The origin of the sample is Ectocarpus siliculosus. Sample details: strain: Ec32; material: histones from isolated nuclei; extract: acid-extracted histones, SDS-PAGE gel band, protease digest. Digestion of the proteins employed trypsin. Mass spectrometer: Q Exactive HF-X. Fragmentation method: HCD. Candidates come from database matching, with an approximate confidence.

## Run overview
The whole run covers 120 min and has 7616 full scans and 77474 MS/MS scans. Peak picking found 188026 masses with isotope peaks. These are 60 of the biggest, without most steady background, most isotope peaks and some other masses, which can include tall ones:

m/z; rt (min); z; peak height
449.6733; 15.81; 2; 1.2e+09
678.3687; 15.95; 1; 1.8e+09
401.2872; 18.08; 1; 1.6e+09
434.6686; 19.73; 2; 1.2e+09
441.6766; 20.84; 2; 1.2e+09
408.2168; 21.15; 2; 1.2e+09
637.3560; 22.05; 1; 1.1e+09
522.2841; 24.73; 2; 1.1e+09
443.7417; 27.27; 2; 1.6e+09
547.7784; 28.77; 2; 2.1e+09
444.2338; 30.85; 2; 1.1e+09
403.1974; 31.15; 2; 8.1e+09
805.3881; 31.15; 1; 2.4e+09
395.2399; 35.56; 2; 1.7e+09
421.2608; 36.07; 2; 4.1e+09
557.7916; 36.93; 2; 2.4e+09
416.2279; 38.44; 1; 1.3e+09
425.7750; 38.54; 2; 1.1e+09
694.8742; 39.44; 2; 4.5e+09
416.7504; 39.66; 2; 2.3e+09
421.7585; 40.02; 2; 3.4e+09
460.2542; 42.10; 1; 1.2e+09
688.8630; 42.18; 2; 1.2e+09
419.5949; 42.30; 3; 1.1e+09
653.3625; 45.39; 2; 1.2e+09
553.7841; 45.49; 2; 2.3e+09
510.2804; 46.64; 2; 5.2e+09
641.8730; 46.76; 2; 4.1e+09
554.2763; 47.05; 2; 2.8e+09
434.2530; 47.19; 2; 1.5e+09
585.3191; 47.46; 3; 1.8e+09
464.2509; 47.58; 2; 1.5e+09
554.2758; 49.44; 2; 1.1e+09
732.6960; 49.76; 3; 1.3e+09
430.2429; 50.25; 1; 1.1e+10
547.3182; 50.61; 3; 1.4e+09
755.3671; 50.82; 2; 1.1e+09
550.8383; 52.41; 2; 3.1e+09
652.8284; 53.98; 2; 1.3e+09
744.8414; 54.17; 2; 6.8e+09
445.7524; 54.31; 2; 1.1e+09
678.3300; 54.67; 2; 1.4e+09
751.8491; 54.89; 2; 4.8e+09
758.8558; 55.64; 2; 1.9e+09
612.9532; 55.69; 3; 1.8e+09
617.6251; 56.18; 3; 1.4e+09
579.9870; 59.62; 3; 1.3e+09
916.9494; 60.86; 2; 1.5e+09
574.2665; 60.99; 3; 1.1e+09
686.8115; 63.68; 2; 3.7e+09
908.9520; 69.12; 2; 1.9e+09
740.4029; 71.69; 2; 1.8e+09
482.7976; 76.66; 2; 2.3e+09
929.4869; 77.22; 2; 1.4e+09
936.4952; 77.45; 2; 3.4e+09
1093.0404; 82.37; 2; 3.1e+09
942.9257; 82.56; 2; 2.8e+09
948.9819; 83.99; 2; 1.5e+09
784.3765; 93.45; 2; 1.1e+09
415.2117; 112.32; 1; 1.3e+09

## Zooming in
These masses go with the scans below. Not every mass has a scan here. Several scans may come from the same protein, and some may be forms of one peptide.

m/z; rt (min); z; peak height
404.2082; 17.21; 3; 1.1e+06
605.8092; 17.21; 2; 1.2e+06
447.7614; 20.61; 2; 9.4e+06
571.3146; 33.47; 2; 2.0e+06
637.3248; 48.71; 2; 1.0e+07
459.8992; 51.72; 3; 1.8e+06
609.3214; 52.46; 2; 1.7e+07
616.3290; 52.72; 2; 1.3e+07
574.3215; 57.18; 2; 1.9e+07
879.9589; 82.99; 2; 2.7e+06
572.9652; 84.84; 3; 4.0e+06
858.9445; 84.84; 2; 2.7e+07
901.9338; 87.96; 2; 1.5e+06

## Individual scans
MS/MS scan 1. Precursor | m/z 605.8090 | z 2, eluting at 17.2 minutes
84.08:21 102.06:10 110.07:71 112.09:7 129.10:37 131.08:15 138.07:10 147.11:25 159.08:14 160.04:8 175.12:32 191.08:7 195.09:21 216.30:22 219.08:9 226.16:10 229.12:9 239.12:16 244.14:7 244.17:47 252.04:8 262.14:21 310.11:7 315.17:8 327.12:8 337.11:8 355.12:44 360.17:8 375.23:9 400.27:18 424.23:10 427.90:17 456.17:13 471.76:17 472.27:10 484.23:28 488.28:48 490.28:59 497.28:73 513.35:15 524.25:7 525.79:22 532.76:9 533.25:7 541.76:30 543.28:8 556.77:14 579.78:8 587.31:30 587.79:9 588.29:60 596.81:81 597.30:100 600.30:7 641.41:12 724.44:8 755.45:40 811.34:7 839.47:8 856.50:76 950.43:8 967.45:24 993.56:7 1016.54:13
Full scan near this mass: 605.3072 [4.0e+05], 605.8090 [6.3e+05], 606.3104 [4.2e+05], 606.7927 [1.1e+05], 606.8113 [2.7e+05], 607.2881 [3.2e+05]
Top candidate: C[Carbamidomethyl]GHTNQLRPK
Conf.: confident
Source protein: Ubiquitin UbiA (Esi_0095_0039, D8LU48)
Assigned peaks: 84.08 imm. K-NH3, 110.07 imm. H, 112.09 imm. R-NH3, 129.10 y1-H2O, 147.11 y1, 195.09 int(GH), 226.16 y2-H2O, 239.12 int(HT), 244.17 y2, 327.12 a3, 337.11 b3-H2O, 355.12 b3, 400.27 y3, 456.17 b4, 484.23 b8++, 488.28 y8-H2O++, 497.28 y8++, 513.35 y4, 525.79 y9++, 532.76 b9++, 596.81 prec-H2O++, 597.30 prec-NH3++, 641.41 y5, 755.45 y6, 811.34 b7, 839.47 y7-NH3, 856.50 y7, 950.43 b8-NH3, 967.45 b8, 993.56 y8

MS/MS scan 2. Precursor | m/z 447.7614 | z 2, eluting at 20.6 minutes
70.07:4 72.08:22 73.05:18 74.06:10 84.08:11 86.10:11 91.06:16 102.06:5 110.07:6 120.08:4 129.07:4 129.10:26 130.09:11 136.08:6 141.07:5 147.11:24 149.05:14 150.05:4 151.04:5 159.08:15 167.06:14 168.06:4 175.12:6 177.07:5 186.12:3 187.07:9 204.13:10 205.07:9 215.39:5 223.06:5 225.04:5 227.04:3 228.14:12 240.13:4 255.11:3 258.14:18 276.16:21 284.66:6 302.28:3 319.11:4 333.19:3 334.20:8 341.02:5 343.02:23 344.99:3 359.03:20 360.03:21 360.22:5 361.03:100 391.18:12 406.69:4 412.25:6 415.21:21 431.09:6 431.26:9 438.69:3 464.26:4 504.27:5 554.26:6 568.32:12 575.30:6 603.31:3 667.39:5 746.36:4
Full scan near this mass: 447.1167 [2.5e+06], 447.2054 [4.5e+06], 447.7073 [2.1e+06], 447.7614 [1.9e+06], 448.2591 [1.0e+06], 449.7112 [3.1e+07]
Top candidate: KPTHGVAGK
Conf.: tentative
Source protein: EsV-1-7 (Esi_0585_0005, D7G4X8), if the peptide is right
Assigned peaks: 70.07 imm. P, 72.08 imm. V, 74.06 imm. T, 84.08 imm. K-NH3, 110.07 imm. H, 129.10 y1-H2O, 130.09 y1-NH3, 147.11 y1, 186.12 y2-H2O, 204.13 y2, 228.14 int(GVA), 258.14 y3-NH3, 284.66 y6++, 431.26 y5, 464.26 b4, 568.32 y6
Likely co-fragmented peptide: M[Oxidation]GNALDEK [z=2] - 205.07 b2, 276.16 y2, 319.11 b3, 391.18 y3, 504.27 y4, 575.30 y5, 746.36 y7

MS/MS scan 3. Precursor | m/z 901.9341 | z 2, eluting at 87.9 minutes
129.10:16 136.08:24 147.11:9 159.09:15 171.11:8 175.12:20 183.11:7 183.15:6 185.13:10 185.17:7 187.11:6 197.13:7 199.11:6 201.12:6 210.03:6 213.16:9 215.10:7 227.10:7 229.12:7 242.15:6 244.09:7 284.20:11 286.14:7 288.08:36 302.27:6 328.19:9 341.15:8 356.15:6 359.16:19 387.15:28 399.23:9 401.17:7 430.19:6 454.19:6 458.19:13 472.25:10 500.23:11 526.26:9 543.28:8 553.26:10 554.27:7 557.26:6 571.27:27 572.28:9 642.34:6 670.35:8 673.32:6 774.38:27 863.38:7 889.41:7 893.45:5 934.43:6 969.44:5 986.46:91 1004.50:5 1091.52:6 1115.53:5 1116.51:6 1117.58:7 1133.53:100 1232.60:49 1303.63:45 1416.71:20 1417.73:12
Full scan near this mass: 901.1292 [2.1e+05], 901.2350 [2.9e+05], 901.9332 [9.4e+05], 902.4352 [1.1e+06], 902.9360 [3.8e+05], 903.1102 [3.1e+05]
Top candidate: GDDVLAVFPDTTSFYR
Conf.: confident
Source protein: SGF29 C-terminal domain-containing protein (Esi_0021_0150, D7FR05)
Assigned peaks: 136.08 imm. Y, 171.11 int(AV), 175.12 y1, 185.13 int(LA), 185.17 int(VL-CO), 187.11 int(DV-CO), 213.16 int(VL), 215.10 int(DV), 284.20 int(VLA), 288.08 b3, 328.19 int(DVL), 359.16 a4, 387.15 b4, 399.23 int(DVLA), 500.23 b5, 543.28 a6, 553.26 b6-H2O, 554.27 y4-H2O, 571.27 b6, 572.28 y4, 642.34 a7, 670.35 b7, 774.38 y6, 889.41 y7, 969.44 y8-NH3, 986.46 y8, 1115.53 y9-H2O, 1116.51 y9-NH3, 1133.53 y9, 1232.60 y10, 1303.63 y11, 1416.71 y12

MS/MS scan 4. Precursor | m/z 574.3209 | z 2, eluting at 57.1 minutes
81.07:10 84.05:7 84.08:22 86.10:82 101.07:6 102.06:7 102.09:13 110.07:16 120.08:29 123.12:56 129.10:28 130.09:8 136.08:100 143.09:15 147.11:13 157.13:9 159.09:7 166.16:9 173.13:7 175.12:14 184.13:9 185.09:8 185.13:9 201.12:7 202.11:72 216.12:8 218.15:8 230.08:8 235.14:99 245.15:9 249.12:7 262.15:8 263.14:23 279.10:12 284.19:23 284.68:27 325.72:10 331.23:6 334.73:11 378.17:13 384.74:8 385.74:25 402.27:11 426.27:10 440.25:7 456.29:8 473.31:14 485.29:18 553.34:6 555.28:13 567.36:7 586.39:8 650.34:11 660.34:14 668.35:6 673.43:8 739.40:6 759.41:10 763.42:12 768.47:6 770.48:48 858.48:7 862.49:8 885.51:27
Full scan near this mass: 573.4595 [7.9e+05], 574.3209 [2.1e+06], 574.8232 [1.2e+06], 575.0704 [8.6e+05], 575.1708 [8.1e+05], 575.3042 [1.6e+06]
Top candidate: VYDPSLAALAK
Conf.: confident
Source protein: Ubiquitin UbiA (Esi_0095_0039, D8LU48)
Assigned peaks: 84.08 imm. K-NH3, 86.10 imm. L/I, 129.10 y1-H2O, 130.09 y1-NH3, 136.08 imm. Y, 147.11 y1, 157.13 int(LA-CO), 185.09 int(PS), 185.13 int(LA), 201.12 y2-NH3, 218.15 y2, 235.14 a2, 263.14 b2, 279.10 int(YD), 331.23 y3, 378.17 b3, 385.74 y8++, 402.27 y4, 440.25 int(PSLAA), 473.31 y5, 553.34 int(PSLAAL), 673.43 y7, 770.48 y8, 885.51 y9

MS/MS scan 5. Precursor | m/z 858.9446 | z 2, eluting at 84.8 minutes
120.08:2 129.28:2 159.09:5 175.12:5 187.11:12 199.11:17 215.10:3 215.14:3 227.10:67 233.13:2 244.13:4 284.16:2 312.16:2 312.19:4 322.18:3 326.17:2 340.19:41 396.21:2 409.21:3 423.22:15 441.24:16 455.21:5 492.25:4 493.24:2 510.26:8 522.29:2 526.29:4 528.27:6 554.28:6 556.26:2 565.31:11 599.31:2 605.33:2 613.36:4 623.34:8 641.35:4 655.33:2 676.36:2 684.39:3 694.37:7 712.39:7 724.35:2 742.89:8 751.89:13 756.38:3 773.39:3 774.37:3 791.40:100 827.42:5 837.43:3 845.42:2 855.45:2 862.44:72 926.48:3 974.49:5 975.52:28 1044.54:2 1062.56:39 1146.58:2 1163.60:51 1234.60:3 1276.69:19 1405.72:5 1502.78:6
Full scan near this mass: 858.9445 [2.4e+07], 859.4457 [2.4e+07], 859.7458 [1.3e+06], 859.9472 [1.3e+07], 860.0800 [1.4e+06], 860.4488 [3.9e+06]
Top candidate: DVPELTSLAPEGSVFR
Conf.: confident
Source protein: UDP-glucose 6-dehydrogenase (Esi_0051_0113, D7G3K4)
Assigned peaks: 120.08 imm. F, 175.12 y1, 187.11 a2, 199.11 int(PE-CO), 215.10 b2, 215.14 int(LT), 227.10 int(PE), 244.13 int(GSV), 284.16 a3, 312.16 b3, 322.18 y2, 326.17 int(VPE), 340.19 int(PEL), 526.29 a5, 528.27 int(PELTS), 554.28 b5, 565.31 y5, 641.35 int(PELTSL), 655.33 b6, 724.35 b7-H2O, 742.89 y14-H2O++, 751.89 y14++, 773.39 y7-H2O, 774.37 y7-NH3, 791.40 y7, 837.43 b8-H2O, 845.42 y8-NH3, 855.45 b8, 862.44 y8, 926.48 b9, 975.52 y9, 1044.54 y10-H2O, 1062.56 y10, 1146.58 y11-NH3, 1163.60 y11, 1276.69 y12, 1405.72 y13, 1502.78 y14

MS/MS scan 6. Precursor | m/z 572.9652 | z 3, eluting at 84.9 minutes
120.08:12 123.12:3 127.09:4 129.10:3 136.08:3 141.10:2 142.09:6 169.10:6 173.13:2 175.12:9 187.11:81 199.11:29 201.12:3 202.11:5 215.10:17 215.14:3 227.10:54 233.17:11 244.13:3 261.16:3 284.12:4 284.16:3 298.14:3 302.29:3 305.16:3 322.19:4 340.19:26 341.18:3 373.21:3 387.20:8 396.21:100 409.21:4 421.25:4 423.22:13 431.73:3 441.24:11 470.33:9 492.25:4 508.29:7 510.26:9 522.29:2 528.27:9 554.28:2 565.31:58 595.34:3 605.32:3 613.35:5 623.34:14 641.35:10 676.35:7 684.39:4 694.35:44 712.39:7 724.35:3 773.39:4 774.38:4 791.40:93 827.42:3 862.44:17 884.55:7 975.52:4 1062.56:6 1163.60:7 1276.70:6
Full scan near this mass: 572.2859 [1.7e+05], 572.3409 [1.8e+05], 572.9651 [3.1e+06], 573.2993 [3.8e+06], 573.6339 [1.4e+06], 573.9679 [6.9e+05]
The same neutral mass as scan 5, in a different charge state and at about the same time. Recurring here: scan 5's y2, y5, y7, y8, y9, y10, y11 and y12.
Top candidate: DVPELTSLAPEGSVFR
Conf.: confident
Source protein: UDP-glucose 6-dehydrogenase (Esi_0051_0113, D7G3K4)
Assigned peaks: 120.08 imm. F, 141.10 int(AP-CO), 169.10 int(AP), 173.13 int(SL-CO), 175.12 y1, 187.11 a2, 199.11 int(PE-CO), 201.12 int(SL), 215.10 b2, 215.14 int(LT), 227.10 int(PE), 244.13 int(GSV), 284.12 int(PEG), 284.16 a3, 298.14 int(APE), 305.16 y2-NH3, 322.19 y2, 340.19 int(PEL), 373.21 int(TSLA), 387.20 y7-H2O++, 396.21 y7++, 421.25 y3, 431.73 y8++, 441.24 int(PELT), 508.29 y4, 528.27 int(PELTS), 554.28 b5, 565.31 y5, 641.35 int(PELTSL), 676.35 y6-H2O, 694.35 y6, 724.35 b7-H2O, 773.39 y7-H2O, 774.38 y7-NH3, 791.40 y7, 862.44 y8, 975.52 y9, 1062.56 y10, 1163.60 y11, 1276.70 y12

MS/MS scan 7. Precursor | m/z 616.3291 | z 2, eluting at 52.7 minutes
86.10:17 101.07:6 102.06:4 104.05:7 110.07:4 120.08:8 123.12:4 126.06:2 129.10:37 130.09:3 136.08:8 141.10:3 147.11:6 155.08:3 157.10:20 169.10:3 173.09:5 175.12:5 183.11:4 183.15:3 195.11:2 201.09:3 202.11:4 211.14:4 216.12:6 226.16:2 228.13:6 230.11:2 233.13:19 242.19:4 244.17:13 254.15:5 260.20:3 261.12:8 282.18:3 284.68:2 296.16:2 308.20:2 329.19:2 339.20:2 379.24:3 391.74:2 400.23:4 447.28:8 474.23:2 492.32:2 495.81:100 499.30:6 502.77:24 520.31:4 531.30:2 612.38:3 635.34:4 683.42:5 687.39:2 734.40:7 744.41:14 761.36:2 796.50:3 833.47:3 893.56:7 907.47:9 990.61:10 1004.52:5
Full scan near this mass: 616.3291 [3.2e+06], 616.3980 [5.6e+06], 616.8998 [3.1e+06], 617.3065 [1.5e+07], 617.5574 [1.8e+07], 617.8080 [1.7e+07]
Top candidate: VGAPYGGVC[Propionamide]LPK
Conf.: leaning
Source protein: UDP-glucose 6-dehydrogenase (Esi_0051_0113, D7G3K4), if the peptide is right
Assigned peaks: 86.10 imm. L/I, 129.10 a2, 130.09 y1-NH3, 136.08 imm. Y, 147.11 y1, 157.10 b2, 226.16 y2-H2O, 228.13 b3, 244.17 y2, 474.23 int(PYGGV), 502.77 y9++, 531.30 y4, 687.39 y6, 744.41 y7, 907.47 y8, 1004.52 y9

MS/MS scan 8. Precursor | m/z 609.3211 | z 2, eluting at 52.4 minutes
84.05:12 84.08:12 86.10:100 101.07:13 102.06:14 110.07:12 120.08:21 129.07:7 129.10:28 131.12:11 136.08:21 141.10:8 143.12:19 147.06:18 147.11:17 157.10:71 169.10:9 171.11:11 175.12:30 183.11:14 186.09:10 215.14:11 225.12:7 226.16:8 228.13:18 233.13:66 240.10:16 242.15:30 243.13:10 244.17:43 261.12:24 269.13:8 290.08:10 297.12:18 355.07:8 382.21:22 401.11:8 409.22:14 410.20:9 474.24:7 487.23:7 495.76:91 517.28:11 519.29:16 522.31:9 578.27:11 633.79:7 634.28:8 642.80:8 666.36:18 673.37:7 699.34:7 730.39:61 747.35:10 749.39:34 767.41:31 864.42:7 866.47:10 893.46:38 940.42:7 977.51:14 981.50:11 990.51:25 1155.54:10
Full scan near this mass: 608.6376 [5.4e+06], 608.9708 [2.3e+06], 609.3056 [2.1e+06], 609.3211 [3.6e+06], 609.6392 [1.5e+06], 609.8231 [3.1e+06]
Top candidate: VGAPYGGVC[Carbamidomethyl]LPK
Conf.: confident
Source protein: UDP-glucose 6-dehydrogenase (Esi_0051_0113, D7G3K4)
Assigned peaks: 84.08 imm. K-NH3, 86.10 imm. L/I, 101.07 int(GA-CO), 129.07 int(GA), 129.10 a2, 136.08 imm. Y, 141.10 int(AP-CO), 147.11 y1, 157.10 b2, 169.10 int(AP), 226.16 y2-H2O, 228.13 b3, 233.13 int(PY-CO), 244.17 y2, 261.12 int(PY), 474.24 int(PYGGV), 495.76 y9++, 517.28 y4, 673.37 y6, 730.39 y7, 893.46 y8, 990.51 y9

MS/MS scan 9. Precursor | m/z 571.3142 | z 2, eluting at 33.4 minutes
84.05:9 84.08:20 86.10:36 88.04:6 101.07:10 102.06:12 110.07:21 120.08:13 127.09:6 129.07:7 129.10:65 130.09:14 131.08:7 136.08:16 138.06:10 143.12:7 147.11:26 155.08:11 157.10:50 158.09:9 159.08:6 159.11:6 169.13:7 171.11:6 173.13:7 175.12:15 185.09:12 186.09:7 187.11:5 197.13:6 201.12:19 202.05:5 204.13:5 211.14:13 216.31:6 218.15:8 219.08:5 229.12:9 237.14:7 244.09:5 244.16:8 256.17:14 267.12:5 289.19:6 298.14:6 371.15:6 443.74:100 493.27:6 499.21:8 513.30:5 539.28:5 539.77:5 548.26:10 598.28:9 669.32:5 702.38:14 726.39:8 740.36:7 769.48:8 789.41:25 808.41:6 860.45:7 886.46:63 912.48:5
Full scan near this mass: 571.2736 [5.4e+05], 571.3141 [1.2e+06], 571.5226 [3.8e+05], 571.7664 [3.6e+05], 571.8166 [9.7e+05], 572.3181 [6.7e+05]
Top candidate: GVVPSGEQVAAK
Conf.: confident
Source protein: SGF29 C-terminal domain-containing protein (Esi_0021_0150, D7FR05)
Assigned peaks: 84.05 imm. E-H2O, 84.08 imm. K-NH3, 101.07 imm. Q, 102.06 imm. E, 129.10 a2, 130.09 y1-NH3, 143.12 int(VA-CO), 147.11 y1, 157.10 b2, 169.13 int(VP-CO), 171.11 int(VA), 185.09 int(PS), 197.13 int(VP), 201.12 y2-NH3, 218.15 y2, 256.17 b3, 289.19 y3, 371.15 int(PSGE), 443.74 y9++, 493.27 y10++, 499.21 int(PSGEQ), 598.28 int(PSGEQV), 702.38 y7, 789.41 y8, 886.46 y9

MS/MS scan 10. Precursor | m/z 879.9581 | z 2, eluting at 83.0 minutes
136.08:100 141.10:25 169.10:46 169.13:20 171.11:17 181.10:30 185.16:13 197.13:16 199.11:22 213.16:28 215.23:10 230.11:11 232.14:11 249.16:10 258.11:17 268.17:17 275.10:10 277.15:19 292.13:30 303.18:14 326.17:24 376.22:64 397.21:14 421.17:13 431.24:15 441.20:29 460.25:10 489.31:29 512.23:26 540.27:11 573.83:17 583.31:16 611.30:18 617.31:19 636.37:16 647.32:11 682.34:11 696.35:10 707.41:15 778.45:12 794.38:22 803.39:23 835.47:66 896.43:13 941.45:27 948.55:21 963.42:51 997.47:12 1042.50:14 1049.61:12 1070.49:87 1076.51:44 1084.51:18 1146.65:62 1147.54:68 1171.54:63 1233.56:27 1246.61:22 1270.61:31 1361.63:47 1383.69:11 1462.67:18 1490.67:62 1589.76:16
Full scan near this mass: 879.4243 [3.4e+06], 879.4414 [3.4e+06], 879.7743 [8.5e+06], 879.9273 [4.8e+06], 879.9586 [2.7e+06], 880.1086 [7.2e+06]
Top candidate: VLYLVSSTAE[Methyl]C[Carbamidomethyl]FLSR
Conf.: leaning
Other candidates: VLYLVSSTAEC[Carbamidomethyl]FLSR[Methyl] (doubtful)
Source protein: UDP-glucose 6-dehydrogenase (Esi_0051_0113, D7G3K4)
Assigned peaks under the best match: 136.08 imm. Y, 185.16 a2, 213.16 b2, 376.22 b3, 489.31 b4, 682.34 y5, 896.43 y7, 997.47 y8, 1084.51 y9, 1171.54 y10, 1270.61 y11, 1383.69 y12

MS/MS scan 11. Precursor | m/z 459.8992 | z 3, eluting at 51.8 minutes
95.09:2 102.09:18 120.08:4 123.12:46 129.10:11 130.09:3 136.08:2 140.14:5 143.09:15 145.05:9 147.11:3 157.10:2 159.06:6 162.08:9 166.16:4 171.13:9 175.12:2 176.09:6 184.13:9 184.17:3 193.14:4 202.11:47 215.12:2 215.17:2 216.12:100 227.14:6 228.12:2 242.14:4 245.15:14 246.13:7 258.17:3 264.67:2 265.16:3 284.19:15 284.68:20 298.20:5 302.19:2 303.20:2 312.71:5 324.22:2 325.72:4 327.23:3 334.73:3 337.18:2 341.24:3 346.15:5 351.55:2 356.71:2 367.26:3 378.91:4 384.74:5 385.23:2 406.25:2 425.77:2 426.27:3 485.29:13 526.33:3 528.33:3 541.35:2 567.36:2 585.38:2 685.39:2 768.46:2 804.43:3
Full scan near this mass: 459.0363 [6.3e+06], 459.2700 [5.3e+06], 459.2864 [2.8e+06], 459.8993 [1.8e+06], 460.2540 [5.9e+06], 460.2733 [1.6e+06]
Top candidate: unassigned

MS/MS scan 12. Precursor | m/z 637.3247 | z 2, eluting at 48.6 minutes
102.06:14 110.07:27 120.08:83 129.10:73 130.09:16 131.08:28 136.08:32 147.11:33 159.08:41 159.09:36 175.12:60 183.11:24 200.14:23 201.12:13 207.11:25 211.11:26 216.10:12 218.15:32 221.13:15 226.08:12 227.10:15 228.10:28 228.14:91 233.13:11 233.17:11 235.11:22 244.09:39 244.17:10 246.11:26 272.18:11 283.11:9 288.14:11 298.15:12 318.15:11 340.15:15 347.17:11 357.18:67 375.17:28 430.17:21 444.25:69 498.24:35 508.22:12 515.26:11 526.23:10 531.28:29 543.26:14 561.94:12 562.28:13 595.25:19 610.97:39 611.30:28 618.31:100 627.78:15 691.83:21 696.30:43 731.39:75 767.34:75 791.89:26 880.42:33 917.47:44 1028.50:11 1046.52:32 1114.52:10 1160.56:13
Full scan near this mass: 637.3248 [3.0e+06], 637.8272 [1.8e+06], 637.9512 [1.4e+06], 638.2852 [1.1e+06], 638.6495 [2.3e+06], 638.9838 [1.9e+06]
Top candidate: INEWISSPEAK
Conf.: confident
Source protein: UDP-glucose 6-dehydrogenase (Esi_0051_0113, D7G3K4)
Assigned peaks: 102.06 imm. E, 129.10 y1-H2O, 130.09 y1-NH3, 147.11 y1, 159.09 imm. W, 200.14 a2, 201.12 y2-NH3, 211.11 b2-NH3, 216.10 int(NE-CO), 218.15 y2, 226.08 int(NE-H2O), 227.10 int(PE), 228.14 b2, 244.09 int(NE), 340.15 b3-NH3, 357.18 b3, 430.17 int(NEW), 444.25 y4, 515.26 a4, 526.23 b4-NH3, 531.28 y5, 543.26 b4, 618.31 y6, 731.39 y7, 917.47 y8, 1028.50 y9-H2O, 1046.52 y9, 1160.56 y10

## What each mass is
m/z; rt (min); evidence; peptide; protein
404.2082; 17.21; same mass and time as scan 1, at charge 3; C[Carbamidomethyl]GHTNQLRPK; Ubiquitin UbiA (D8LU48)
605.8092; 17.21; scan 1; C[Carbamidomethyl]GHTNQLRPK; Ubiquitin UbiA (D8LU48)
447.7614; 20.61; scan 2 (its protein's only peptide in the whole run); KPTHGVAGK (uncertain); EsV-1-7 (D7G4X8), if the peptide is right (rests on one peptide)
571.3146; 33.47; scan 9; GVVPSGEQVAAK; SGF29 C-terminal domain-containing protein (D7FR05)
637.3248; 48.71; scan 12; INEWISSPEAK; UDP-glucose 6-dehydrogenase (D7G3K4)
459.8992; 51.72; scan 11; no label; -
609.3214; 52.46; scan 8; VGAPYGGVC[Carbamidomethyl]LPK; UDP-glucose 6-dehydrogenase (D7G3K4)
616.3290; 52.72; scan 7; VGAPYGGVC[Propionamide]LPK (uncertain); UDP-glucose 6-dehydrogenase (D7G3K4), if the peptide is right
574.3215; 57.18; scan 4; VYDPSLAALAK; Ubiquitin UbiA (D8LU48)
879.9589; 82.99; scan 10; VLYLVSSTAE[Methyl]C[Carbamidomethyl]FLSR (site uncertain); UDP-glucose 6-dehydrogenase (D7G3K4)
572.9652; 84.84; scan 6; DVPELTSLAPEGSVFR; UDP-glucose 6-dehydrogenase (D7G3K4)
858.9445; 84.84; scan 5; DVPELTSLAPEGSVFR; UDP-glucose 6-dehydrogenase (D7G3K4)
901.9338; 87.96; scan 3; GDDVLAVFPDTTSFYR; SGF29 C-terminal domain-containing protein (D7FR05)

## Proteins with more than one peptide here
- Scans 1 and 4: 2 peptides of Ubiquitin UbiA (Esi_0095_0039, D8LU48). These scans cover residues 77-87 and 115-124 of its 128 residues.
- Scans 3 and 9: 2 peptides of SGF29 C-terminal domain-containing protein (Esi_0021_0150, D7FR05). These scans cover residues 128-139 and 196-211 of its 271 residues.
- Scans 5, 6, 8, 10 and 12: 4 peptides of UDP-glucose 6-dehydrogenase (Esi_0051_0113, D7G3K4). These scans cover residues 232-246, 252-279 and 288-298 of its 318 residues. Scan 7 may belong here too.